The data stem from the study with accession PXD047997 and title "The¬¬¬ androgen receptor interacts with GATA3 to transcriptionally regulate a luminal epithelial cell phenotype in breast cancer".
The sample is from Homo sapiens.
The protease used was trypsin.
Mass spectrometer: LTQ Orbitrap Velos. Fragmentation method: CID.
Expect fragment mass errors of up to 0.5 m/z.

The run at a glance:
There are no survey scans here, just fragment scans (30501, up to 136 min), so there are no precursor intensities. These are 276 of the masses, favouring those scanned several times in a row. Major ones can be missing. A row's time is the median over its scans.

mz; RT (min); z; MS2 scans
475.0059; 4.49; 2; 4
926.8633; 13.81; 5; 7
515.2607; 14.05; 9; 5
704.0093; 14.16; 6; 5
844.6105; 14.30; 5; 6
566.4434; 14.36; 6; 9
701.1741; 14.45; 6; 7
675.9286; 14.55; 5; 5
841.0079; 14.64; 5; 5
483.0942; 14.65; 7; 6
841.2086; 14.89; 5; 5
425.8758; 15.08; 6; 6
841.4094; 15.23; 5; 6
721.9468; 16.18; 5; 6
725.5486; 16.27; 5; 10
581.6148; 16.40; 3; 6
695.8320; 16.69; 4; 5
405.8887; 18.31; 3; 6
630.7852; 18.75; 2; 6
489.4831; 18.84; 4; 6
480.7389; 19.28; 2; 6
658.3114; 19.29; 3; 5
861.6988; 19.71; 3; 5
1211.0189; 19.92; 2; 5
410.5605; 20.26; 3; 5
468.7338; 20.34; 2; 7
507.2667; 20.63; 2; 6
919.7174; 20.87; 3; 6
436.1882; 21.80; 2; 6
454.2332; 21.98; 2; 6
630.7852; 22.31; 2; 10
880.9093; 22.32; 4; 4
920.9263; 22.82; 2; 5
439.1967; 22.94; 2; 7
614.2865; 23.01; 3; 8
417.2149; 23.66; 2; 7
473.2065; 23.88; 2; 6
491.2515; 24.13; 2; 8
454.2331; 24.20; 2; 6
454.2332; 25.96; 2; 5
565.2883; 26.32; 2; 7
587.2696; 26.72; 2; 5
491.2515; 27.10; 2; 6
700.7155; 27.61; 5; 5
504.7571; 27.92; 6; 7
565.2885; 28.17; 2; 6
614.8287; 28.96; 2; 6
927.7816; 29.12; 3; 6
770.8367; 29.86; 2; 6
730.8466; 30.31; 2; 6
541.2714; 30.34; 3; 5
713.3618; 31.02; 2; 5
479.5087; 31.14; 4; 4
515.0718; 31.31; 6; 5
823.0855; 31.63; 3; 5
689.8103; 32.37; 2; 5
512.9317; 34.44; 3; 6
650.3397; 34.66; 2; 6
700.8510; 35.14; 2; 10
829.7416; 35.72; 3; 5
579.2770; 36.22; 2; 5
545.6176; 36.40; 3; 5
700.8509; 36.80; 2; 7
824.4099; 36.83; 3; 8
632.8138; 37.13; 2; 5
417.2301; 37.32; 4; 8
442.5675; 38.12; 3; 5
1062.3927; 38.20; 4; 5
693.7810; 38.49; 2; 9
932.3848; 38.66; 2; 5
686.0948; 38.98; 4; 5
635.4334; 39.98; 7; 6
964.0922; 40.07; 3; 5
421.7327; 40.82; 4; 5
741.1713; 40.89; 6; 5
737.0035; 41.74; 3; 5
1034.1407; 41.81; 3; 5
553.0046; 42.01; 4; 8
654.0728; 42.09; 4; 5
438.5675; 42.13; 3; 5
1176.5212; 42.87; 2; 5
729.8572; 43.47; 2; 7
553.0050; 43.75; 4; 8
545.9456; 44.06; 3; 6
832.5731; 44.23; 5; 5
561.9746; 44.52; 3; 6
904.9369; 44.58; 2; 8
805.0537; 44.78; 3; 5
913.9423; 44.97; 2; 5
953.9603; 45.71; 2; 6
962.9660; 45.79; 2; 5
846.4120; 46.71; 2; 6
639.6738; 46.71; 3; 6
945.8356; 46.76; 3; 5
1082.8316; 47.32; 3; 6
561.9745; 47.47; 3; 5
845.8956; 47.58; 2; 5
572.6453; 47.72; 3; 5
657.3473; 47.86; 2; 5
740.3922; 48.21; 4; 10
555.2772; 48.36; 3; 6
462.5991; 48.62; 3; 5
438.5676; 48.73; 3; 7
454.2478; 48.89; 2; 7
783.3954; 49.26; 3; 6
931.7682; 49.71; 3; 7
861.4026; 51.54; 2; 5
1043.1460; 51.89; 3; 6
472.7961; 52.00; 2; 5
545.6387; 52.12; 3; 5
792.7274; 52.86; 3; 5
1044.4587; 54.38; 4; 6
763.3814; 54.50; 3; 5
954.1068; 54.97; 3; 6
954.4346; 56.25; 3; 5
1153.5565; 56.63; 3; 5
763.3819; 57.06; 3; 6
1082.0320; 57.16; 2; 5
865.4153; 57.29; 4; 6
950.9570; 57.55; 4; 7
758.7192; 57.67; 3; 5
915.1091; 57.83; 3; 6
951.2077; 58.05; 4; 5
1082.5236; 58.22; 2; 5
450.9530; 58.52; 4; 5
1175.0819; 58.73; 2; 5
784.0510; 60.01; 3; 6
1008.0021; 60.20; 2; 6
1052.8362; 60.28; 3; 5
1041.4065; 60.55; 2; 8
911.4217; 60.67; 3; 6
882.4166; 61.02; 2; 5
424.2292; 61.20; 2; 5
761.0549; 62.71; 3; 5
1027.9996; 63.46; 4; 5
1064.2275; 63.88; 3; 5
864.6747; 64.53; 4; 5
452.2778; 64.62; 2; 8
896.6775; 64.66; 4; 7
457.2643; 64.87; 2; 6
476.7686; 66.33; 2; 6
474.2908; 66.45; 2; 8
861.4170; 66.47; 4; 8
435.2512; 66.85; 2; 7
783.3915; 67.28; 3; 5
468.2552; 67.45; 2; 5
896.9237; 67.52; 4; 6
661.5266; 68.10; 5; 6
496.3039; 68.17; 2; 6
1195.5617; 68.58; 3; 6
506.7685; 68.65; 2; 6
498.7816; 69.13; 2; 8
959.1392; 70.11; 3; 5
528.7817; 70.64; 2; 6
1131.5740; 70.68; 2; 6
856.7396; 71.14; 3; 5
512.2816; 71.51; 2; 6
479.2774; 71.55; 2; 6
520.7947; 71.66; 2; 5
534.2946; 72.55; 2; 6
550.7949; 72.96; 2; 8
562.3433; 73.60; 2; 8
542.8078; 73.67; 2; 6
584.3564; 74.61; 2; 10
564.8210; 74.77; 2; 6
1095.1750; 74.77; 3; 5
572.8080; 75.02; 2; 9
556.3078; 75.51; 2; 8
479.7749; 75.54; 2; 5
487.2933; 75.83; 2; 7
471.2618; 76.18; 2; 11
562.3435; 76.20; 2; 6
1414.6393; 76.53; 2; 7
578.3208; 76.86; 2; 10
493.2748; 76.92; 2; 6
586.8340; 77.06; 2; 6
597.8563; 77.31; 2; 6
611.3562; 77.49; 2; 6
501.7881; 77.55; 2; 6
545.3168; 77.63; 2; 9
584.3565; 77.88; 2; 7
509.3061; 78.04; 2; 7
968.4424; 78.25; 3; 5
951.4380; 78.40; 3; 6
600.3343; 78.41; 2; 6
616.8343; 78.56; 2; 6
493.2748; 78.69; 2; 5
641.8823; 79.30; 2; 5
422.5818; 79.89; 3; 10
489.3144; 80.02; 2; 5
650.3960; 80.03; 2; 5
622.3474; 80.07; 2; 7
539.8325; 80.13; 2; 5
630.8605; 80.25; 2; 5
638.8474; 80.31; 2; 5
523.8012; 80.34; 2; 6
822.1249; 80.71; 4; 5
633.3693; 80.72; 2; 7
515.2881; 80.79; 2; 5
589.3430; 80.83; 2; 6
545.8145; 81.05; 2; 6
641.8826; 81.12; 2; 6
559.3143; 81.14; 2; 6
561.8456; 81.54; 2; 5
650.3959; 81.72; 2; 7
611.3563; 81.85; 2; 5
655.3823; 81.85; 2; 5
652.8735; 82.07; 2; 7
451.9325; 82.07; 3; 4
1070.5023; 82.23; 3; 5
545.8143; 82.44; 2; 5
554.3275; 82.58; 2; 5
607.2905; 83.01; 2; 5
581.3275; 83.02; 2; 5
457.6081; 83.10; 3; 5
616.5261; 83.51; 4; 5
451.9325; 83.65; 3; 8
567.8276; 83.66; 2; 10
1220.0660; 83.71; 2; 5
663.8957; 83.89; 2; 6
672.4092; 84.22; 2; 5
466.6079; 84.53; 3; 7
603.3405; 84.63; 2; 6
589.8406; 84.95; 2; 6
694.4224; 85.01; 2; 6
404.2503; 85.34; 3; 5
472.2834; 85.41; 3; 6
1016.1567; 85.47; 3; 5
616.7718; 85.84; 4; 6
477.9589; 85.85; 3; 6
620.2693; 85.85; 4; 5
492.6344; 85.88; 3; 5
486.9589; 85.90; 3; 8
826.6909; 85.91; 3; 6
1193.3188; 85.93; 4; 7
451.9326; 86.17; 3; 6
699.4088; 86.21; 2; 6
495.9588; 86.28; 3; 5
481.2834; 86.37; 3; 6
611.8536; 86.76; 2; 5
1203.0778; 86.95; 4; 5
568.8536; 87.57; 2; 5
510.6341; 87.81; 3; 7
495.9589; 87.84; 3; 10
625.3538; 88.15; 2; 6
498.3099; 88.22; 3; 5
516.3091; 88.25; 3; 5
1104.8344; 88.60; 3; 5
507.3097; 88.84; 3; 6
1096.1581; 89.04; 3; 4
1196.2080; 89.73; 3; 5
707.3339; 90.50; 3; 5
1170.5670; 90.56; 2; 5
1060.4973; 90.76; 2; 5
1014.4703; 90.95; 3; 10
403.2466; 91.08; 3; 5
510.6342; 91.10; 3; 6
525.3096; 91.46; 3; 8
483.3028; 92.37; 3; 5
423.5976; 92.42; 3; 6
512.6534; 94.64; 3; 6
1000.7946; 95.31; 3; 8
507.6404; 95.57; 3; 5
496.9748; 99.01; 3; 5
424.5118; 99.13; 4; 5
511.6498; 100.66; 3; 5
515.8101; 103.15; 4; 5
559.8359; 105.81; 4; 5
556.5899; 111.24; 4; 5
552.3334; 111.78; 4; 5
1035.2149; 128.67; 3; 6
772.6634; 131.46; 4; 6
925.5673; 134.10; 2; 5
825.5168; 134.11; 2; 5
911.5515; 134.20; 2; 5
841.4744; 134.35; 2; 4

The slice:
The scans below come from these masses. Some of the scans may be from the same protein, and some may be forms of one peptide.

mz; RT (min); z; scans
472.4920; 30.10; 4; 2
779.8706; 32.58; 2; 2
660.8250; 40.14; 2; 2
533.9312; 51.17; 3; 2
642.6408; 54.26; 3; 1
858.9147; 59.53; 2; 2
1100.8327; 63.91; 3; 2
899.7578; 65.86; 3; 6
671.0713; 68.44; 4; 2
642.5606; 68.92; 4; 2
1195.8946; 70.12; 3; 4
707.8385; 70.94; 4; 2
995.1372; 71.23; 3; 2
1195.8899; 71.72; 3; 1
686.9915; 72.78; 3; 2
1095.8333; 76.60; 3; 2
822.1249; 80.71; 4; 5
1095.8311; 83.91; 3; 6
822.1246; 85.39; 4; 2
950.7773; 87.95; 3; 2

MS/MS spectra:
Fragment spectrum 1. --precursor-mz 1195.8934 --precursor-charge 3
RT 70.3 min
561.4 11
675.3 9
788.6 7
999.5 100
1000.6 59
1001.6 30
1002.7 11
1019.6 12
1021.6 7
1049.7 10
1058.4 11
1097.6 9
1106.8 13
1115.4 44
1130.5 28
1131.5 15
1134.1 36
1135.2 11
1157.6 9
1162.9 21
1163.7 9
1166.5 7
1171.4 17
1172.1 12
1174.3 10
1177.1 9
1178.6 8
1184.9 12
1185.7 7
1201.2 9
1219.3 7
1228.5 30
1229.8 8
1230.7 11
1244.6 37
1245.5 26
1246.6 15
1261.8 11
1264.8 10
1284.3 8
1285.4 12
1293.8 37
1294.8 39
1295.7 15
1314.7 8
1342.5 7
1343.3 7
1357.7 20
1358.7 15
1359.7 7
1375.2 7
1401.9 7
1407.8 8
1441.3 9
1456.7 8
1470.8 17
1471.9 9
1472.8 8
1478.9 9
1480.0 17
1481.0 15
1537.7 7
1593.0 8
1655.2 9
Fragment annotation: 561.4 = y4 | 675.3 = y5 +N | 788.6 = y6 +L | 999.5 = y8 +PN | 1244.6 = y10 +NM | 1357.7 = y11 +L | 1470.8 = y12 +I | 1284.3 = y21++ | 1134.1 = y28+++ | 1019.6 = b9 | 1058.4 = b18++ | 1115.4 = b19++ +I | 1228.5 = b21++ +LN | 1293.8 = b22++ +M | 1049.7 = b18-H2O++ | 1285.4 = b22-H2O++ | 1130.5 = y9 or b10-NH3 | 1162.9 = y19++ or b20-H2O++ | 1000.6 = y8 iso1 | 1358.7 = y11 iso1 | 1471.9 = y12 iso1
Top candidate: ADAQQN(deam)KFN(deam)KDQQSAFYEILNMPNLNEEQR [15%] or ADAQ(deam)QN(deam)KFNKDQQSAFYEILNMPNLNEEQR [10%] or ADAQQ(deam)N(deam)KFNKDQQSAFYEILNMPNLNEEQR [10%] or ADAQ(deam)QNKFN(deam)KDQQSAFYEILNMPNLNEEQR [10%]
Protein: Immunoglobulin G-binding protein A (spa, P38507, Staphylococcus aureus), a common contaminant, if the peptide is right

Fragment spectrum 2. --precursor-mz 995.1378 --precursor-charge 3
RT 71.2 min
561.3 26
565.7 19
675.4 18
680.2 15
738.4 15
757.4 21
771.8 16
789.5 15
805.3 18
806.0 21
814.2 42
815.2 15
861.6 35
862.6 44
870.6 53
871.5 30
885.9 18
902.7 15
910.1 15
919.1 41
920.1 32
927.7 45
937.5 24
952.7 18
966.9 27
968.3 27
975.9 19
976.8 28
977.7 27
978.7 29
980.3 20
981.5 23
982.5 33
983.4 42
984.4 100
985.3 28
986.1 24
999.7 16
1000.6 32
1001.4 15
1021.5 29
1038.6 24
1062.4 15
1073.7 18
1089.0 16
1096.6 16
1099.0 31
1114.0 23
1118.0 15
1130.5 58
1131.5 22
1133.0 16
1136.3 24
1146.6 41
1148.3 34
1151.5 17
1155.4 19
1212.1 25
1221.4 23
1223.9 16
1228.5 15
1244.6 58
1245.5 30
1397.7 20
Fragment annotation: 561.3 = y4 | 675.4 = y5 +N | 999.7 = y8 +PNL | 1130.5 = y9 +M | 1244.6 = y10 +N | 1221.4 = b10 | 757.4 = b12++ +YE | 814.2 = b13++ +I | 870.6 = b14++ +L | 927.7 = b15++ +N | 1155.4 = b19++ | 1212.1 = b20++ +N | 981.5 = y8-H2O | 1131.5 = y9 iso1 | 1245.5 = y10 iso1
Top candidate: NFNKEQQNAFYEILNMPNLNEEQR [90%]
Protein: Immunoglobulin G-binding protein A (spa, P38507, Staphylococcus aureus), a common contaminant

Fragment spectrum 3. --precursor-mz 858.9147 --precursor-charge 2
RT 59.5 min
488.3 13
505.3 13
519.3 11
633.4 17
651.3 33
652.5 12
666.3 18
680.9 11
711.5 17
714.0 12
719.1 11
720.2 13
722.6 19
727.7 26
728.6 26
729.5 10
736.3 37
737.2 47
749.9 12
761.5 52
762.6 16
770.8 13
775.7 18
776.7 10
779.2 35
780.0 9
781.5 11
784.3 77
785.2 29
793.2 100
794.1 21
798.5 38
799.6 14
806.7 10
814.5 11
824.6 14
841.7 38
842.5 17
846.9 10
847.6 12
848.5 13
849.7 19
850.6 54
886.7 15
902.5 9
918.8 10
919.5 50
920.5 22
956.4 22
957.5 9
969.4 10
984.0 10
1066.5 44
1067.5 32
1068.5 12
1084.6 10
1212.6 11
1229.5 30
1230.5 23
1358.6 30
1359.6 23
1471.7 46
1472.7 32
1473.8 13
Fragment annotation: 488.3 = y4 | 651.3 = y5 +Y | 798.5 = y6 +F | 956.4 = y8 +SA | 1084.6 = y9 +Q | 1212.6 = y10 +Q | 505.3 = b4 | 633.4 = b5 +Q | 761.5 = b6 +Q | 848.5 = b7 +S | 919.5 = b8 +A | 1066.5 = b9 +F | 1229.5 = b10 +Y | 1358.6 = b11 +E | 1471.7 = b12 +I | 736.3 = b12++ | 902.5 = b8-NH3 | 652.5 = y5 iso1 | 762.6 = b6 iso1 | 799.6 = y6 iso1 | 920.5 = b8 iso1 | 957.5 = y8 iso1 | 1067.5 = b9 iso1 | 1230.5 = b10 iso1 | 1359.6 = b11 iso1 | 1472.7 = b12 iso1
Top candidate: FNKDQQSAFYEILN [99%]
Protein: Immunoglobulin G-binding protein A (spa, P38507, Staphylococcus aureus), a common contaminant

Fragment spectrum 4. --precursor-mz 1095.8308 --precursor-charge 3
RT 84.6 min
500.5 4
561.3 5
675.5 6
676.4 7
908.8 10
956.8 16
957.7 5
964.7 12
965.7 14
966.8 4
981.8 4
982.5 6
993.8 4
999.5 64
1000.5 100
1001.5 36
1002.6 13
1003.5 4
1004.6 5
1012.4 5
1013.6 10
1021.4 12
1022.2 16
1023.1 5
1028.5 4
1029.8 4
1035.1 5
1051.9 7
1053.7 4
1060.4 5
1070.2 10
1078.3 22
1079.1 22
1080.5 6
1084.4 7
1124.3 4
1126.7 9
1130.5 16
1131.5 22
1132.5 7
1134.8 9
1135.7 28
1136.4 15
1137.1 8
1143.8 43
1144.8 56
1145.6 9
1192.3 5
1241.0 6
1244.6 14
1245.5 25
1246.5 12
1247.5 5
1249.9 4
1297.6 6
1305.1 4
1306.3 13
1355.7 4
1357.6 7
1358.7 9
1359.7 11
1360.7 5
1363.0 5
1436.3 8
Fragment annotation: 561.3 = y4 | 675.5 = y5 +N | 999.5 = y8 +PNL | 1130.5 = y9 +M | 1244.6 = y10 +N | 1357.6 = y11 +L | 1305.1 = y21++ | 1436.3 = y23++ +FN(deam) | 1021.4 = b17++ | 1078.3 = b18++ +N | 1143.8 = b19++ +M | 1306.3 = b22++ +PNL | 1359.7 = b12-NH3 | 908.8 = b15++ or y22+++ | 1360.7 = b12-NH3 iso1
Top candidate: ADNNFN(deam)KEQQN(deam)AFYEILNMPNLNEEQR [10%] or ADNNFNKEQQ(deam)N(deam)AFYEILNMPNLNEEQR [5%] or ADNNFNKEQ(deam)QN(deam)AFYEILNMPNLNEEQR [5%] or ADN(deam)NFNKEQQN(deam)AFYEILNMPNLNEEQR [5%]
Protein: Immunoglobulin G-binding protein A (spa, P38507, Staphylococcus aureus), a common contaminant, if the peptide is right

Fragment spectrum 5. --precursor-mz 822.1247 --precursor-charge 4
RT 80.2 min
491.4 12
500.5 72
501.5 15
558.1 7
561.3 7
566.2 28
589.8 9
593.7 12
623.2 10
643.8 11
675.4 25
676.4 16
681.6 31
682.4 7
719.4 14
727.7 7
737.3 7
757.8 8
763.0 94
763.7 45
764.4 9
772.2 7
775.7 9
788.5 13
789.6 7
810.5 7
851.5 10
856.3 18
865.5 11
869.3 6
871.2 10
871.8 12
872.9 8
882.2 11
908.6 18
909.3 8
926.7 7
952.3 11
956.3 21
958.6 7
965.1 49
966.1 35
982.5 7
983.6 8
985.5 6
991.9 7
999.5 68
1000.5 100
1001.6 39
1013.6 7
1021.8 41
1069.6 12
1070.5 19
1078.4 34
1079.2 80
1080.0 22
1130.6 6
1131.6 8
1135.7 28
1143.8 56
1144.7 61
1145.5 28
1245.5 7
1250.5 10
Fragment annotation: 561.3 = y4 | 675.4 = y5 +N | 788.5 = y6 +L | 999.5 = y8 +PN | 500.5 = y8++ | 1130.6 = y9 +M | 882.2 = y14++ | 908.6 = b15++ | 965.1 = b16++ +I | 1021.8 = b17++ +L | 1078.4 = b18++ +N | 1143.8 = b19++ +M | 1069.6 = b18-H2O++ | 789.6 = y6 iso1
Top candidate: ADNNFNKEQQ(deam)N(deam)AFYEILNMPNLNEEQR [10%] or ADNNFNKEQ(deam)QN(deam)AFYEILNMPNLNEEQR [10%] or ADNNFNKEQQN(deam)AFYEILNMPN(deam)LNEEQR [5%] or ADN(deam)NFNKEQQN(deam)AFYEILNMPNLNEEQR [5%]
Protein: Immunoglobulin G-binding protein A (spa, P38507, Staphylococcus aureus), a common contaminant, if the peptide is right

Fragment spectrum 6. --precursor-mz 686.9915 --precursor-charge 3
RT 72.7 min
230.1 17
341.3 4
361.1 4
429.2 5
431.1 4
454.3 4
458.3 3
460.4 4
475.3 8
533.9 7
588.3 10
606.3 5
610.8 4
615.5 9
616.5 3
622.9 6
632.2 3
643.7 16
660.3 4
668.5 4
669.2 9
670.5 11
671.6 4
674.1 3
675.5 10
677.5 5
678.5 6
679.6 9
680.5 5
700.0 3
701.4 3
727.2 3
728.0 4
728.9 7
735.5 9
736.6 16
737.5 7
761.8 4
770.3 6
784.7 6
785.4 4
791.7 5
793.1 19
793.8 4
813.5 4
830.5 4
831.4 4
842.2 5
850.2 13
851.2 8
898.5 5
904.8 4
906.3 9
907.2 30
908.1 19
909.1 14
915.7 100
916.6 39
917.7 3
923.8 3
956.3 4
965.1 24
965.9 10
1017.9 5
Fragment annotation: 230.1 = y2 +PN | 361.1 = y3 +M | 475.3 = y4 +N | 588.3 = y5 +L | 701.4 = y6 +I | 460.4 = b8++ | 533.9 = b9++ +F | 615.5 = b10++ +Y | 679.6 = b11++ +E | 736.6 = b12++ +I | 793.1 = b13++ +L | 850.2 = b14++ +N | 915.7 = b15++ +M
Top candidate: FNKDQQSAFYEILNMPN [99%]
Protein: Immunoglobulin G-binding protein A (spa, P38507, Staphylococcus aureus), a common contaminant

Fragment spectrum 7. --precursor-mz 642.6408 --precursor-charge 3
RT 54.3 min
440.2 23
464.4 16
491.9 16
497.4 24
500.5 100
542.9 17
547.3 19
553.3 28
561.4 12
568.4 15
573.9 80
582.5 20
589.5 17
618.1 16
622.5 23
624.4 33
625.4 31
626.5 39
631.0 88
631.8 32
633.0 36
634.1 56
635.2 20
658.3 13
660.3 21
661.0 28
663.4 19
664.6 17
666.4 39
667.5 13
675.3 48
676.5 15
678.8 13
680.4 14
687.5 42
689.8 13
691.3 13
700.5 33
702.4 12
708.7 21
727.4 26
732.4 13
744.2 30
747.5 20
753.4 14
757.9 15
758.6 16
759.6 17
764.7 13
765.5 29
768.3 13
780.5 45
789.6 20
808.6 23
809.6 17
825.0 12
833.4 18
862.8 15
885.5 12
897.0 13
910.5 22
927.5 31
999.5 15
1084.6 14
Relative to scan 2, the neutral mass is about 1057.49 Da lighter. The peaks in common include that scan's y5 and y8. Moved by the same mass, divided by the ion's charge: that scan's b19++ to 626.5 (b10++ here).
Fragment annotation: 675.3 = y5 | 999.5 = y8 +PNL | 500.5 = y8++ | 573.9 = y9++ +M(ox) | 631.0 = y10++ +N | 687.5 = y11++ +L | 744.2 = y12++ +I | 808.6 = y13++ +E | 440.2 = b3 +FYE | 553.3 = b4 +I | 666.4 = b5 +L | 780.5 = b6 +N | 927.5 = b7 +M(ox) | 464.4 = b7++ | 626.5 = b10++ +PNL | 658.3 = y5-NH3 | 667.5 = b5 iso1 | 676.5 = y5 iso1
Top candidate: FYEILNM(ox)PNLNEEQR [99%]
Protein: Immunoglobulin G-binding protein A (spa, P38507, Staphylococcus aureus), a common contaminant

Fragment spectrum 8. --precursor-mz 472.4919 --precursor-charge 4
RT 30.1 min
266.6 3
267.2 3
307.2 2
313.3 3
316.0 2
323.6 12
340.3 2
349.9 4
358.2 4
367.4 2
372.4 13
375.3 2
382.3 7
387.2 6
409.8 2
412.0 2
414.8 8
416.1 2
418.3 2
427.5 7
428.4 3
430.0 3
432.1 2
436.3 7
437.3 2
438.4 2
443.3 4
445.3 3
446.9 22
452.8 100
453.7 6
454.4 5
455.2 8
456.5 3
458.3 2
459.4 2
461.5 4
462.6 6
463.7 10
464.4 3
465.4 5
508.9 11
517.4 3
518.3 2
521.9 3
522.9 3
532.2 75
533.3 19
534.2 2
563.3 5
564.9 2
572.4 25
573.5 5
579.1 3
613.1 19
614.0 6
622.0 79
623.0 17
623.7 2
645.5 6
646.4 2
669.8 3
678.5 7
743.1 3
Fragment annotation: 532.2 = y5 | 323.6 = y6++ +L | 508.9 = y10++ | 372.4 = b7++ | 572.4 = b11++ | 622.0 = b12++ +V | 613.1 = b12-H2O++ | 533.3 = y5 iso1
Top candidate: SLKDDPSQSANVLGEAQK [80%]
Protein: Immunoglobulin G-binding protein A (spa, P38507, Staphylococcus aureus), a common contaminant, if the peptide is right

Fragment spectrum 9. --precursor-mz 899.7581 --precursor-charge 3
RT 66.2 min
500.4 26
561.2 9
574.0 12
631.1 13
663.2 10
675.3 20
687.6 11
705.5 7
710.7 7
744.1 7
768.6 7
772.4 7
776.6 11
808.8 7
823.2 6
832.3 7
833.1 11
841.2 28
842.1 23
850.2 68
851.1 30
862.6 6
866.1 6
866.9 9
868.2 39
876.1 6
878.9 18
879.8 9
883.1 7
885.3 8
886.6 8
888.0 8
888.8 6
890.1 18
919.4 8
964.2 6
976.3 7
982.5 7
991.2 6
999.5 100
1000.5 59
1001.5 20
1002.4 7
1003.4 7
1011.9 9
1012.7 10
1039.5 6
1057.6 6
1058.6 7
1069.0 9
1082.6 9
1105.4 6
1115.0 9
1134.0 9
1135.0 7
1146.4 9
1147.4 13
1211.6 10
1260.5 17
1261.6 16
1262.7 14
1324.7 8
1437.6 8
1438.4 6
Relative to scan 7, this peptide measures about 771.35 Da heavier. The peaks in common include scan 7's y5, y8, y8++, y9++, y10++, y11++ and y12++. Shifted by that mass, divided by the ion's charge: scan 7's b3 to 1211.6 (b10 here), b4 to 1324.7 (b11 here), b5 to 1437.6 (b12 here), b7++ to 850.2 (b14++ here), b10++ to 1011.9 (b17++ here).
Fragment annotation: 561.2 = y4 | 675.3 = y5 +N | 999.5 = y8 +PNL | 500.4 = y8++ | 1146.4 = y9 +M(ox) | 574.0 = y9++ | 1260.5 = y10 +N | 631.1 = y10++ | 687.6 = y11++ +L | 744.1 = y12++ +I | 890.1 = y14++ +YE | 772.4 = b7 | 919.4 = b8 +F | 1082.6 = b9 +Y | 1211.6 = b10 +E | 1324.7 = b11 +I | 663.2 = b11++ | 1437.6 = b12 +L | 776.6 = b13++ +N | 850.2 = b14++ +M(ox) | 1011.9 = b17++ +PNL | 1069.0 = b18++ +N | 885.3 = y7-NH3 | 982.5 = y8-NH3 | 1000.5 = y8 iso1 | 1261.6 = y10 iso1 | 1438.4 = b12 iso1
Top candidate: NKDQQSAFYEILNM(ox)PNLNEEQR [90%]
Protein: Immunoglobulin G-binding protein A (spa, P38507, Staphylococcus aureus), a common contaminant

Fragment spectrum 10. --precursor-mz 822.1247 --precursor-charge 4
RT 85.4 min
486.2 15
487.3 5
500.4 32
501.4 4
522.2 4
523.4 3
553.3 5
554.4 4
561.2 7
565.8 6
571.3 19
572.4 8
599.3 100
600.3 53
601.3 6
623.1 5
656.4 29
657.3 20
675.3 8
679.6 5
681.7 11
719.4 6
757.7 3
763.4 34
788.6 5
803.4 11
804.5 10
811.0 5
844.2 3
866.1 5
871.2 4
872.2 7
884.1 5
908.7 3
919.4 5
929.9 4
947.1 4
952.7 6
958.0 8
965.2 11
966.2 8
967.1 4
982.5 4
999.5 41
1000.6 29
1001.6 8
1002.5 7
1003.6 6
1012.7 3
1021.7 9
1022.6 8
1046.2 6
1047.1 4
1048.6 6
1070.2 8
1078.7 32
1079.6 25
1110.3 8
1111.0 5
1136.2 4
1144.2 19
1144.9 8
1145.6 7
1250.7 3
Fragment annotation: 561.2 = y4 | 675.3 = y5 +N | 999.5 = y8 +PNL | 500.4 = y8++ | 1048.6 = y17++ | 965.2 = b16++ | 1021.7 = b17++ +L | 1078.7 = b18++ +N | 1144.2 = b19++ +M | 1000.6 = y8 iso1
Top candidate: ADN(deam)NFNKEQQN(deam)AFYEILNMPNLNEEQR [10%] or ADNN(deam)FNKEQQN(deam)AFYEILNMPNLNEEQR [10%] or ADNNFN(deam)KEQQN(deam)AFYEILNMPNLNEEQR [10%] or ADNNFNKEQQ(deam)N(deam)AFYEILNMPNLNEEQR [10%]
Protein: Immunoglobulin G-binding protein A (spa, P38507, Staphylococcus aureus), a common contaminant, if the peptide is right

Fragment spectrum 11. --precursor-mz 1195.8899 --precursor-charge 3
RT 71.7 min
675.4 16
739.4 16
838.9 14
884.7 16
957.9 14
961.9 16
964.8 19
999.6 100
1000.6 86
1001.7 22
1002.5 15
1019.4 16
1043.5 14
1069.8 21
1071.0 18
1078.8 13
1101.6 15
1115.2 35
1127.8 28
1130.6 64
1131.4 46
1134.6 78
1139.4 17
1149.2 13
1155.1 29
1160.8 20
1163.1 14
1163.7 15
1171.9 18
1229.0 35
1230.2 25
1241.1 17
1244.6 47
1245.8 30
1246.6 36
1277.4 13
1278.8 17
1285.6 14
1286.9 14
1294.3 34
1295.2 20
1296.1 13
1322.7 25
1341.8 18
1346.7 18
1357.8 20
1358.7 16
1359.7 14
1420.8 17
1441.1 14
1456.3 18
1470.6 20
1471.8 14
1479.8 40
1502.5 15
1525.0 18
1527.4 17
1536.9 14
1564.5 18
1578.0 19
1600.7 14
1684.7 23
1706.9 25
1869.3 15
Fragment annotation: 675.4 = y5 | 999.6 = y8 +PNL | 1130.6 = y9 +M | 1244.6 = y10 +N | 1357.8 = y11 +L | 1341.8 = y22++ | 1536.9 = y25++ +N(deam)KF | 1600.7 = y26++ +Q | 838.9 = b15++ | 1115.2 = b19++ | 1229.0 = b21++ +LN | 1294.3 = b22++ +M | 1456.3 = b25++ +PNL | 1578.0 = b27++ +NE | 739.4 = b7-H2O | 1358.7 = y11 iso1
Top candidate: ADAQQN(deam)KFN(deam)KDQQSAFYEILNMPNLNEEQR [25%] or ADAQQNKFN(deam)KDQQ(deam)SAFYEILNMPNLNEEQR [20%] or ADAQQNKFN(deam)KDQ(deam)QSAFYEILNMPNLNEEQR [15%] or ADAQQNKFNKDQ(deam)Q(deam)SAFYEILNMPNLNEEQR [5%]
Protein: Immunoglobulin G-binding protein A (spa, P38507, Staphylococcus aureus), a common contaminant, if the peptide is right

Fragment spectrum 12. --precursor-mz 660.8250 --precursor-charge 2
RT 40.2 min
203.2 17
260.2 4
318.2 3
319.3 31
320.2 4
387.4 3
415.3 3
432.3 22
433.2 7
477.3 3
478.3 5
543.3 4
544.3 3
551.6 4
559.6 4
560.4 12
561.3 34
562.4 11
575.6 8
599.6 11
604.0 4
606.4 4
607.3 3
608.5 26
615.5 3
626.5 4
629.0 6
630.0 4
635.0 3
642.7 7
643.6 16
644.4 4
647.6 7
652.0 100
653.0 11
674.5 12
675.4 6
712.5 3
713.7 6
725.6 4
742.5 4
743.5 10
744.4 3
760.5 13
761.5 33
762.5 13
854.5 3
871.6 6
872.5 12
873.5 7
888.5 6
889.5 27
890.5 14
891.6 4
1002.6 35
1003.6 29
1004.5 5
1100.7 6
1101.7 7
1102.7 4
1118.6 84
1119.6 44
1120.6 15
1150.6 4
Fragment annotation: 203.2 = y2 +PS | 318.2 = y3 +D | 433.2 = y4 +D | 561.3 = y5 +K | 674.5 = y6 +L | 761.5 = y7 +S | 889.5 = y8 +Q | 1002.6 = y9 +I | 604.0 = y11++ +GF | 319.3 = b3 +NGF | 432.3 = b4 +I | 560.4 = b5 +Q | 760.5 = b7 +SL | 888.5 = b8 +K | 1118.6 = b10 +DD | 608.5 = b11++ +P | 872.5 = y8-NH3 | 742.5 = b7-H2O | 1100.7 = b10-H2O | 1101.7 = b10-NH3 | 743.5 = b7-NH3 or y7-H2O | 652.0 = precursor-H2O++ | 562.4 = y5 iso1 | 675.4 = y6 iso1 | 762.5 = y7 iso1 | 873.5 = y8-NH3 iso1 | 890.5 = y8 iso1 | 1102.7 = b10-NH3 iso1 | 1119.6 = b10 iso1
Top candidate: NGFIQSLKDDPS [99%]
Protein: Immunoglobulin G-binding protein A (spa, P38507, Staphylococcus aureus), a common contaminant

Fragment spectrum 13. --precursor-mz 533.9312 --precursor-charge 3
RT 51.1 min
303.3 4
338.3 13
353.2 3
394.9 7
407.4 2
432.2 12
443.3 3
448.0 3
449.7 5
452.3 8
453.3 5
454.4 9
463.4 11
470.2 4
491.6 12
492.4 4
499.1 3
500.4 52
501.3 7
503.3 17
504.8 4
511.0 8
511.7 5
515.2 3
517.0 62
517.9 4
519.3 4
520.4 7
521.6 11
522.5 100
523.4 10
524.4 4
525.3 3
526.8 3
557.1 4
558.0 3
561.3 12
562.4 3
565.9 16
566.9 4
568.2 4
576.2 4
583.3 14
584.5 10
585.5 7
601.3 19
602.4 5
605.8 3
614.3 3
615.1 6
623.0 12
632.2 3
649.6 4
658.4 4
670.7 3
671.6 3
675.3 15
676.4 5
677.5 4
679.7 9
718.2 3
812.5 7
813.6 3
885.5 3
Relative to scan 2, the neutral mass is about 1383.62 Da lighter. The peaks in common include that scan's y4 and y5. Shifted by that mass, divided by the ion's charge: that scan's b19++ to 463.4 (b8++ here).
Fragment annotation: 432.2 = y3 +EQR | 561.3 = y4 +E | 675.3 = y5 +N | 394.9 = y6++ +L | 500.4 = y8++ +PN | 565.9 = y9++ +M | 623.0 = y10++ +N | 679.7 = y11++ +L | 470.2 = b4 | 601.3 = b5 +M | 812.5 = b7 +PN | 463.4 = b8++ +L | 583.3 = b5-H2O | 454.4 = b8-H2O++ | 338.3 = y5++ or b3-H2O | 562.4 = y4 iso1 | 602.4 = b5 iso1 | 676.4 = y5 iso1 | 813.6 = b7 iso1
Top candidate: EILNMPNLNEEQR [99%]
Protein: Immunoglobulin G-binding protein A (spa, P38507, Staphylococcus aureus), a common contaminant

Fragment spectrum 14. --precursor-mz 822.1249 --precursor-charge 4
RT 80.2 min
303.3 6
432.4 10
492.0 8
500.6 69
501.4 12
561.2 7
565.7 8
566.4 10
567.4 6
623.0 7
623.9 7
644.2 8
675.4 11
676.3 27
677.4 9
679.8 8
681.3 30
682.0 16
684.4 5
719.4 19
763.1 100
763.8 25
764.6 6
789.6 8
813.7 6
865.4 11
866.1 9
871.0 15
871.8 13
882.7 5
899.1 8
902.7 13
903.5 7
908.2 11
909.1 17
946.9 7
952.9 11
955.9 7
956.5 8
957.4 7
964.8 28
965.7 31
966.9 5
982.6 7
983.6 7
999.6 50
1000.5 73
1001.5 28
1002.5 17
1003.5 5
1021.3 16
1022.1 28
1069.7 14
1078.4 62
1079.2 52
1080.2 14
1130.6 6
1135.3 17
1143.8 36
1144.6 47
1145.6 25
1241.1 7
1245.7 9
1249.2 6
Fragment annotation: 303.3 = y2 +QR | 432.4 = y3 +E | 561.2 = y4 +E | 676.3 = y5 +N(deam) | 903.5 = y7 +NL | 1000.5 = y8 +P | 500.6 = y8++ | 566.4 = y9++ +M | 1245.7 = y10 +N | 882.7 = y14++ | 1241.1 = y20++ | 909.1 = y22+++ +N(deam)K | 908.2 = b15++ | 964.8 = b16++ +I | 1021.3 = b17++ +L | 1078.4 = b18++ +N | 1143.8 = b19++ +M | 1249.2 = b21++ +PN | 899.1 = b15-H2O++ | 1001.5 = y8 iso1
Top candidate: ADNNFN(deam)KEQQNAFYEILNMPNLN(deam)EEQR [15%] or ADN(deam)NFNKEQQNAFYEILNMPNLN(deam)EEQR [15%] or ADNN(deam)FNKEQQNAFYEILNMPNLN(deam)EEQR [15%]
Protein: Immunoglobulin G-binding protein A (spa, P38507, Staphylococcus aureus), a common contaminant, if the peptide is right

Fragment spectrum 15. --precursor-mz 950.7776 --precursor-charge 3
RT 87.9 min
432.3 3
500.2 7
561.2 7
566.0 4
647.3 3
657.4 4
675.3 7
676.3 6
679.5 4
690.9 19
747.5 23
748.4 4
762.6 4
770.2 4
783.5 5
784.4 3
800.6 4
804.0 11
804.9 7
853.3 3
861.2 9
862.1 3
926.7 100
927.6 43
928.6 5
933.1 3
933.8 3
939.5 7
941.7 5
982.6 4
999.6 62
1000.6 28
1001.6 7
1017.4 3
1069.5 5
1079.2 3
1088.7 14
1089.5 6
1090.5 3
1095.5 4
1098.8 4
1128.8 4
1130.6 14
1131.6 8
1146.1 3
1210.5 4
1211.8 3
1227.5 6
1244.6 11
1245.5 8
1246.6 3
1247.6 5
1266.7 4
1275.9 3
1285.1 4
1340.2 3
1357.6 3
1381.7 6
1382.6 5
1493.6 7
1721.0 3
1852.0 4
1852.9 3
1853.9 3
Against scan 13, the neutral mass is about 1250.54 Da heavier. Shared peaks include that scan's y3, y4, y5, y9++ and y11++. Shifted by that mass, divided by the ion's charge: scan 13's b5 to 1852.0 (b15 here), b8++ to 1088.7 (b18++ here).
Fragment annotation: 432.3 = y3 +EQR | 561.2 = y4 +E | 675.3 = y5 +N | 999.6 = y8 +PNL | 1130.6 = y9 +M | 566.0 = y9++ | 1244.6 = y10 +N | 1357.6 = y11 +L | 679.5 = y11++ | 800.6 = y13++ +EI | 1098.8 = y18++ | 783.5 = b6 | 690.9 = b11++ | 1493.6 = b12 +I | 747.5 = b12++ | 804.0 = b13++ +L | 861.2 = b14++ +N | 1852.0 = b15 +M | 926.7 = b15++ | 1088.7 = b18++ +PNL | 657.4 = y5-H2O | 853.3 = b7-NH3 | 784.4 = b6 iso1 | 1000.6 = y8 iso1 | 1131.6 = y9 iso1 | 1245.5 = y10 iso1 | 1852.9 = b15 iso1
Top candidate: FNKDQQSAFYEILNMPNLNEEQR with a sodium ion in place of a proton (+21.982 Da) (unlocalised) [90%]
Protein: Immunoglobulin G-binding protein A (spa, P38507, Staphylococcus aureus), a common contaminant

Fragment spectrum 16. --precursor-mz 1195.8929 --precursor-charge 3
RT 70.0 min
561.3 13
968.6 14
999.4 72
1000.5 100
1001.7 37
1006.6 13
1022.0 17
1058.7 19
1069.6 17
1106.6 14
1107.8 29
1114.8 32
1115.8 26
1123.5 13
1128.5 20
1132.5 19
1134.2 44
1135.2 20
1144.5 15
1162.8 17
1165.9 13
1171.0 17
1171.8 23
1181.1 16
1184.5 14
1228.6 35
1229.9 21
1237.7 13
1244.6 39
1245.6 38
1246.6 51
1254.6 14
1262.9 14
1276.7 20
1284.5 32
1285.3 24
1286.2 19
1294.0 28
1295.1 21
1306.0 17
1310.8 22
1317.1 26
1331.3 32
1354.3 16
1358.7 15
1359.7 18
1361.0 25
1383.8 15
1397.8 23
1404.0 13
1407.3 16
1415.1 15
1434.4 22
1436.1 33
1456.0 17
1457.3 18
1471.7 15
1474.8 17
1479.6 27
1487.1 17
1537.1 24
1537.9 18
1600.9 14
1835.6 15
Fragment annotation: 561.3 = y4 | 999.4 = y8 | 1358.7 = y11 +LN(deam)M | 1471.7 = y12 +I | 1284.5 = y21++ | 1415.1 = y23++ +FN | 1479.6 = y24++ +K | 1537.1 = y25++ +N(deam) | 1134.2 = y28+++ +AQQ | 1114.8 = b19++ | 1171.0 = b20++ +L | 1228.6 = b21++ +N(deam) | 1294.0 = b22++ +M | 1000.5 = b9-H2O | 1128.5 = b10-H2O | 1244.6 = b11-NH3 | 1600.9 = y26++ or y13 | 1001.7 = b9-H2O iso1
Top candidate: ADAQQN(deam)KFNKDQQSAFYEILN(deam)MPNLNEEQR [20%] or ADAQQNKFN(deam)KDQQSAFYEILN(deam)MPNLNEEQR [10%] or ADAQ(deam)QNKFNKDQQSAFYEILN(deam)MPNLNEEQR [5%] or ADAQQN(deam)KFNKDQQSAFYEILNMPNLN(deam)EEQR [5%]
Protein: Immunoglobulin G-binding protein A (spa, P38507, Staphylococcus aureus), a common contaminant, if the peptide is right

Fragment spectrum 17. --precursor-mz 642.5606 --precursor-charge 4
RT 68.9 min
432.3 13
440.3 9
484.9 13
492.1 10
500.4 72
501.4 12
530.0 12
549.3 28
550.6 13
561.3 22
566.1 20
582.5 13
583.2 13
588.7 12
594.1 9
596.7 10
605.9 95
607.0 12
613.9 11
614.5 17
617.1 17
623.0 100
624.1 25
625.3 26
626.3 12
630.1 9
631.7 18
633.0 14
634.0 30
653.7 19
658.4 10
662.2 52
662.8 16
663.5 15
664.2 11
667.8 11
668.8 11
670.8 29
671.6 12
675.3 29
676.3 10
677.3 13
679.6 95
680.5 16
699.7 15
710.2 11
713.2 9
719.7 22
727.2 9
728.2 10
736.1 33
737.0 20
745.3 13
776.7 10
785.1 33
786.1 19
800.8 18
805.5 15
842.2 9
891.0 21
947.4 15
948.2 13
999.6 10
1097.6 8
Against scan 13, the neutral mass is about 967.44 Da heavier. The peaks in common include scan 13's y3, y4, y5, y10++ and y11++.
Fragment annotation: 432.3 = y3 +EQR | 561.3 = y4 +E | 675.3 = y5 +N | 999.6 = y8 +PNL | 623.0 = y10++ +NM | 679.6 = y11++ +L | 736.1 = y12++ +I | 658.4 = b6 | 805.5 = b7 +F | 484.9 = b8++ +Y | 1097.6 = b9 +E | 549.3 = b9++ | 605.9 = b10++ +I | 662.2 = b11++ +L | 719.7 = b12++ +N | 785.1 = b13++ +M | 500.4 = b4 or y8++ | 676.3 = y5 iso1
Top candidate: KDQQSAFYEILNMPNLNEEQR [99%]
Protein: Immunoglobulin G-binding protein A (spa, P38507, Staphylococcus aureus), a common contaminant

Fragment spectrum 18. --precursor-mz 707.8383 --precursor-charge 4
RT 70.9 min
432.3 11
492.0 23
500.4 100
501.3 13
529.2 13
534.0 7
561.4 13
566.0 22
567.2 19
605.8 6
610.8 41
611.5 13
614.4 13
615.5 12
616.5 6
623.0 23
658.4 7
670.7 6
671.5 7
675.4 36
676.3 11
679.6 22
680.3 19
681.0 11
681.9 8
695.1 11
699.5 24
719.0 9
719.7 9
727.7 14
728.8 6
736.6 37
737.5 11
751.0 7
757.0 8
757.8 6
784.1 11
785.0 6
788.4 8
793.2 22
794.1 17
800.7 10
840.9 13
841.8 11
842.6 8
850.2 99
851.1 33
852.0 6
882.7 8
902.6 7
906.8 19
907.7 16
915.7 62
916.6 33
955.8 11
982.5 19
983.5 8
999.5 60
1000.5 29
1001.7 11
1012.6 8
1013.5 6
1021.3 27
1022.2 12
Against scan 15, the neutral mass is about 21.99 Da lighter. Recurring here: that scan's y3, y4, y5, y8 and y13++. Shifted by that mass, divided by the ion's charge: that scan's b12++ to 736.6, b13++ to 793.2, b14++ to 850.2, b15++ to 915.7.
Fragment annotation: 432.3 = y3 +EQR | 561.4 = y4 +E | 675.4 = y5 +N | 788.4 = y6 +L | 999.5 = y8 +PN | 500.4 = y8++ | 623.0 = y10++ +NM | 800.7 = y13++ +EIL | 534.0 = b9++ | 736.6 = b12++ +YEI | 793.2 = b13++ +L | 850.2 = b14++ +N | 915.7 = b15++ +M | 1021.3 = b17++ +PN | 679.6 = y11++ or b11++ | 676.3 = y5 iso1 | 1000.5 = y8 iso1
Top candidate: FNKDQQSAFYEILNMPNLNEEQR [99%]
Protein: Immunoglobulin G-binding protein A (spa, P38507, Staphylococcus aureus), a common contaminant

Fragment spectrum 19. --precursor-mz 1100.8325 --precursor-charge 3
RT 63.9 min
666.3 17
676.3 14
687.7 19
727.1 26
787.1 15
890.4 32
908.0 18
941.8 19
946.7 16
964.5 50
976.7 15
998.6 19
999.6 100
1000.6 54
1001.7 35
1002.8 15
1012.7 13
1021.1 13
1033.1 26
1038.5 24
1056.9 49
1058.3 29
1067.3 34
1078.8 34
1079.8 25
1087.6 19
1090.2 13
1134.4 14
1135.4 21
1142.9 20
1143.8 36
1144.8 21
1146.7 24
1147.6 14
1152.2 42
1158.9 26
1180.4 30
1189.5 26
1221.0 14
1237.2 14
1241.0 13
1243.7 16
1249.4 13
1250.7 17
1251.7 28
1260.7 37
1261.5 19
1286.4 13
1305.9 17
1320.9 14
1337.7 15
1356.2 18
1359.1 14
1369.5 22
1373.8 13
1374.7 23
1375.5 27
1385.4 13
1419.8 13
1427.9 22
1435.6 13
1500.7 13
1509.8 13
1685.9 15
Fragment annotation: 999.6 = y8 | 1146.7 = y9 +M(ox) | 1260.7 = y10 +N | 1373.8 = y11 +L | 890.4 = y14++ +YEI | 1056.9 = y17++ +N(deam)AF | 1249.4 = y20++ +EQQ | 1500.7 = y24++ | 676.3 = b6 | 1189.5 = b10 | 1375.5 = b12 +N(deam)A | 1685.9 = b14 +FY | 908.0 = b15++ +E | 964.5 = b16++ +I | 1021.1 = b17++ +L | 1000.6 = y8 iso1 | 1147.6 = y9 iso1 | 1261.5 = y10 iso1
Top candidate: ADNNFNKEQQN(deam)AFYEILNM(ox)PNLNEEQR [45%] or ADNN(deam)FNKEQQNAFYEILNM(ox)PNLNEEQR [10%] or ADNNFNKEQQ(deam)NAFYEILNM(ox)PNLNEEQR [5%] or ADNNFNKEQ(deam)QNAFYEILNM(ox)PNLNEEQR [5%]
Protein: Immunoglobulin G-binding protein A (spa, P38507, Staphylococcus aureus), a common contaminant, if the peptide is right

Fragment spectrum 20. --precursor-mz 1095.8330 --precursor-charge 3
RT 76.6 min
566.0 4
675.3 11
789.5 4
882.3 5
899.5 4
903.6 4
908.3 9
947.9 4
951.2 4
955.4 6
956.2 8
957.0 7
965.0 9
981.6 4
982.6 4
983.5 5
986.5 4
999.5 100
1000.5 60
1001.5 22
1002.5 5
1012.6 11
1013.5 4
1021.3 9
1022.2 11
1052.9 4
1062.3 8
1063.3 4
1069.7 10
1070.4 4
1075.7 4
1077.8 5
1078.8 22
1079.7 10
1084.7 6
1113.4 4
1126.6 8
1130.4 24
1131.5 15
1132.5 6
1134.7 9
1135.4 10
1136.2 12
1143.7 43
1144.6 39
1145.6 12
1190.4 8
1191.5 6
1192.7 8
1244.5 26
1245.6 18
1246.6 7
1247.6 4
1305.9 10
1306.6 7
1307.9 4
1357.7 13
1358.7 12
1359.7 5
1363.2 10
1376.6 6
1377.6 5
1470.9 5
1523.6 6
Fragment annotation: 675.3 = y5 | 999.5 = y8 +PNL | 1130.4 = y9 +M | 566.0 = y9++ | 1244.5 = y10 +N | 1357.7 = y11 +L | 1470.9 = y12 +I | 1376.6 = b12 | 1523.6 = b13 +F | 965.0 = b16++ +YEI | 1021.3 = b17++ +L | 1078.8 = b18++ +N | 1143.7 = b19++ +M | 1192.7 = b20++ +P | 1363.2 = b23++ +NLN | 981.6 = y8-H2O | 1012.6 = b17-H2O++ | 1069.7 = b18-H2O++ | 908.3 = b15++ or y22+++ | 1135.4 = b19-H2O++ or b19-NH3++ | 1000.5 = y8 iso1 | 1131.5 = y9 iso1 | 1245.6 = y10 iso1 | 1358.7 = y11 iso1 | 1377.6 = b12 iso1
Top candidate: ADN(deam)N(deam)FNKEQQNAFYEILNMPNLNEEQR [15%] or ADN(deam)NFNKEQQN(deam)AFYEILNMPNLNEEQR [10%] or ADN(deam)NFN(deam)KEQQNAFYEILNMPNLNEEQR [10%] or ADNN(deam)FNKEQQN(deam)AFYEILNMPNLNEEQR [10%]
Protein: Immunoglobulin G-binding protein A (spa, P38507, Staphylococcus aureus), a common contaminant, if the peptide is right

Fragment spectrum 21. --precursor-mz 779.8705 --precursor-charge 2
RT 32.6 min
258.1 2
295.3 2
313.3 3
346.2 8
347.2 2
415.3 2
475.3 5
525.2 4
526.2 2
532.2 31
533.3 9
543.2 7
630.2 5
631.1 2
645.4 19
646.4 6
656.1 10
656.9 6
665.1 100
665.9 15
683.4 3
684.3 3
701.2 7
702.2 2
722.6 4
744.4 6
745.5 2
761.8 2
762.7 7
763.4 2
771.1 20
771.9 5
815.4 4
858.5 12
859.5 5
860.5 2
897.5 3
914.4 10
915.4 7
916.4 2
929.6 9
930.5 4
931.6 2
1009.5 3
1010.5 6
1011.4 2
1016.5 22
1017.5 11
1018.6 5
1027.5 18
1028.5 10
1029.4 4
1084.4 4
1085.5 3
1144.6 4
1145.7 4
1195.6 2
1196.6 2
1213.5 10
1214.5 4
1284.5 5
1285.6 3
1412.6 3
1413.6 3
Fragment annotation: 346.2 = y3 +AQK | 475.3 = y4 +E | 532.2 = y5 +G | 645.4 = y6 +L | 744.4 = y7 +V | 858.5 = y8 +N | 929.6 = y9 +A | 1016.5 = y10 +S | 1144.6 = y11 +Q | 665.1 = y13++ +PS | 543.2 = b5 | 630.2 = b6 +S | 701.2 = b7 +A | 815.4 = b8 +N | 914.4 = b9 +V | 1027.5 = b10 +L | 1084.4 = b11 +G | 1213.5 = b12 +E | 1284.5 = b13 +A | 1412.6 = b14 +Q | 258.1 = y2-NH3 | 656.1 = y13-H2O++ | 525.2 = b5-H2O | 683.4 = b7-H2O | 897.5 = b9-NH3 | 1009.5 = b10-H2O | 1010.5 = b10-NH3 | 1195.6 = b12-H2O | 1196.6 = b12-NH3 | 771.1 = precursor-H2O++ | 533.3 = y5 iso1 | 631.1 = b6 iso1 | 646.4 = y6 iso1 | 702.2 = b7 iso1 | 745.5 = y7 iso1 | 859.5 = y8 iso1 | 915.4 = b9 iso1 | 930.5 = y9 iso1 | 1011.4 = b10-NH3 iso1 | 1017.5 = y10 iso1 | 1028.5 = b10 iso1 | 1085.5 = b11 iso1 | 1214.5 = b12 iso1 | 1285.6 = b13 iso1 | 1413.6 = b14 iso1
Top candidate: DDPSQSANVLGEAQK [99%]
Protein: Immunoglobulin G-binding protein A (spa, P38507, Staphylococcus aureus), a common contaminant

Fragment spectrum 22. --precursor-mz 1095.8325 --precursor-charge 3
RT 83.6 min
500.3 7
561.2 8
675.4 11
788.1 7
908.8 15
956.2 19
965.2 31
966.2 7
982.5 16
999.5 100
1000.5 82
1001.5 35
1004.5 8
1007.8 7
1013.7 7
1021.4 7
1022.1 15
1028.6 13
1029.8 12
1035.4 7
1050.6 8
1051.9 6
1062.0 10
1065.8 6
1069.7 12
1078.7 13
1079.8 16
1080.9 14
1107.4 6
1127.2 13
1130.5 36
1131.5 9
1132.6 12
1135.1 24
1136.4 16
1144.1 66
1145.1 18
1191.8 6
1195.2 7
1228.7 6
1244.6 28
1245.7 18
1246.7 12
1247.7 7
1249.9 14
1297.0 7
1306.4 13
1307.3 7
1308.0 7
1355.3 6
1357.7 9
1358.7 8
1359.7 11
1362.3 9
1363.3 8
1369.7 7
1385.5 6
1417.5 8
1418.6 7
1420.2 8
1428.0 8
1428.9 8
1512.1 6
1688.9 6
Fragment annotation: 561.2 = y4 | 675.4 = y5 +N | 999.5 = y8 +PNL | 500.3 = y8++ | 1130.5 = y9 +M | 1244.6 = y10 +N | 1357.7 = y11 +L | 1362.3 = y22++ | 965.2 = b16++ | 1021.4 = b17++ +L | 1078.7 = b18++ +N | 1144.1 = b19++ +M | 1249.9 = b21++ +PN | 1306.4 = b22++ +L | 1428.0 = b24++ +NE | 1069.7 = b18-H2O++ | 1135.1 = b19-H2O++ | 908.8 = b15++ or y22+++ | 1131.5 = y9 iso1 | 1245.7 = y10 iso1 | 1358.7 = y11 iso1
Top candidate: ADN(deam)NFNKEQQN(deam)AFYEILNMPNLNEEQR [10%] or ADN(deam)NFN(deam)KEQQNAFYEILNMPNLNEEQR [10%] or ADNN(deam)FNKEQQN(deam)AFYEILNMPNLNEEQR [10%] or ADNN(deam)FN(deam)KEQQNAFYEILNMPNLNEEQR [10%]
Protein: Immunoglobulin G-binding protein A (spa, P38507, Staphylococcus aureus), a common contaminant, if the peptide is right

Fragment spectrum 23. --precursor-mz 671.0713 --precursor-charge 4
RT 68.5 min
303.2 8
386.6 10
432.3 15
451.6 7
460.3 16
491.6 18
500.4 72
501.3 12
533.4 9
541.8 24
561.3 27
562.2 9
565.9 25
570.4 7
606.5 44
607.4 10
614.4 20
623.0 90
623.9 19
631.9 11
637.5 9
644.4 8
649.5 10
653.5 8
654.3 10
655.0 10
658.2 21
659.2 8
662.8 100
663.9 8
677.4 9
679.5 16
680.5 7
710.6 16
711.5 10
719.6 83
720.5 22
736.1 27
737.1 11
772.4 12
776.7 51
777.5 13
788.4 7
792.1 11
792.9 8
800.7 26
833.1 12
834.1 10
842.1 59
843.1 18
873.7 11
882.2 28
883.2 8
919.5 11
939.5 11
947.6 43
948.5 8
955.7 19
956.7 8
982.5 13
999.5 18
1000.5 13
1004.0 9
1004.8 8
Compared with scan 9, the neutral mass is about 16.00 Da lighter. The peaks in common include scan 9's b7, b8, b11++, b13++, y4, y8 and y8++. Shifted by that mass, divided by the ion's charge: that scan's b14++ to 842.1, b17++ to 1004.0, y9++ to 565.9, y10++ to 623.0, y11++ to 679.5.
Fragment annotation: 303.2 = y2 +QR | 432.3 = y3 +E | 561.3 = y4 +E | 788.4 = y6 +LN | 999.5 = y8 +PN | 500.4 = y8++ | 565.9 = y9++ +M | 623.0 = y10++ +N | 679.5 = y11++ +L | 736.1 = y12++ +I | 800.7 = y13++ +E | 955.7 = y15++ +FY | 614.4 = b5 | 772.4 = b7 +SA | 919.5 = b8 +F | 460.3 = b8++ | 541.8 = b9++ +Y | 606.5 = b10++ +E | 662.8 = b11++ +I | 719.6 = b12++ +L | 776.7 = b13++ +N | 842.1 = b14++ +M | 947.6 = b16++ +PN | 1004.0 = b17++ +L | 658.2 = y5-NH3 | 562.2 = y4 iso1 | 659.2 = y5-NH3 iso1 | 1000.5 = y8 iso1
Top candidate: NKDQQSAFYEILNMPNLNEEQR [99%]
Protein: Immunoglobulin G-binding protein A (spa, P38507, Staphylococcus aureus), a common contaminant

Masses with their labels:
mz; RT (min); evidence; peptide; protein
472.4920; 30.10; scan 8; SLKDDPSQSANVLGEAQK (uncertain); spa of Staphylococcus aureus, a contaminant, if the peptide is right
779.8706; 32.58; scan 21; DDPSQSANVLGEAQK; spa of Staphylococcus aureus, a contaminant
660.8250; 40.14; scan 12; NGFIQSLKDDPS; spa of Staphylococcus aureus, a contaminant
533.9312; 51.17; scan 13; EILNMPNLNEEQR; spa of Staphylococcus aureus, a contaminant
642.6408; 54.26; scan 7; FYEILNM(ox)PNLNEEQR; spa of Staphylococcus aureus, a contaminant
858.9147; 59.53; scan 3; FNKDQQSAFYEILN; spa of Staphylococcus aureus, a contaminant
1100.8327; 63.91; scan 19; ADNNFNKEQQN(deam)AFYEILNM(ox)PNLNEEQR (only a guess); spa of Staphylococcus aureus, a contaminant, if the peptide is right
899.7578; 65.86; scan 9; NKDQQSAFYEILNM(ox)PNLNEEQR; spa of Staphylococcus aureus, a contaminant
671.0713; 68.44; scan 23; NKDQQSAFYEILNMPNLNEEQR; spa of Staphylococcus aureus, a contaminant
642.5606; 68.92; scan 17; KDQQSAFYEILNMPNLNEEQR; spa of Staphylococcus aureus, a contaminant
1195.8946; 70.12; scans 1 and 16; ADAQQN(deam)KFNKDQQSAFYEILN(deam)MPNLNEEQR (only a guess); spa of Staphylococcus aureus, a contaminant, if the peptide is right
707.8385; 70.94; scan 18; FNKDQQSAFYEILNMPNLNEEQR; spa of Staphylococcus aureus, a contaminant
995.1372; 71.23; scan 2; NFNKEQQNAFYEILNMPNLNEEQR; spa of Staphylococcus aureus, a contaminant
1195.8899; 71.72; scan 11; ADAQQN(deam)KFN(deam)KDQQSAFYEILNMPNLNEEQR (only a guess); spa of Staphylococcus aureus, a contaminant, if the peptide is right
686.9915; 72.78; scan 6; FNKDQQSAFYEILNMPN; spa of Staphylococcus aureus, a contaminant
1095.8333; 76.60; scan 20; ADN(deam)N(deam)FNKEQQNAFYEILNMPNLNEEQR (only a guess); spa of Staphylococcus aureus, a contaminant, if the peptide is right
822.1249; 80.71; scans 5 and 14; ADNNFN(deam)KEQQNAFYEILNMPNLN(deam)EEQR (only a guess); spa of Staphylococcus aureus, a contaminant, if the peptide is right
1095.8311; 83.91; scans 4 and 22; ADNNFN(deam)KEQQN(deam)AFYEILNMPNLNEEQR (only a guess); spa of Staphylococcus aureus, a contaminant, if the peptide is right
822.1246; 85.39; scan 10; ADN(deam)NFNKEQQN(deam)AFYEILNMPNLNEEQR (only a guess); spa of Staphylococcus aureus, a contaminant, if the peptide is right
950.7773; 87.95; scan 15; FNKDQQSAFYEILNMPNLNEEQR, carrying a sodium ion in place of a proton (+21.982 Da) at an undetermined site; spa of Staphylococcus aureus, a contaminant

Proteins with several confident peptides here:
- Scans 2, 3, 6, 7, 9, 12, 13, 15, 17, 18, 21 and 23: 10 peptides of Immunoglobulin G-binding protein A (spa, P38507, Staphylococcus aureus), a common contaminant. These scans cover residues 62-84, 100-122 and 157-180 of its 508 residues. Scans 1, 4, 5, 8, 10, 11, 14, 16, 19, 20 and 22 may belong here too.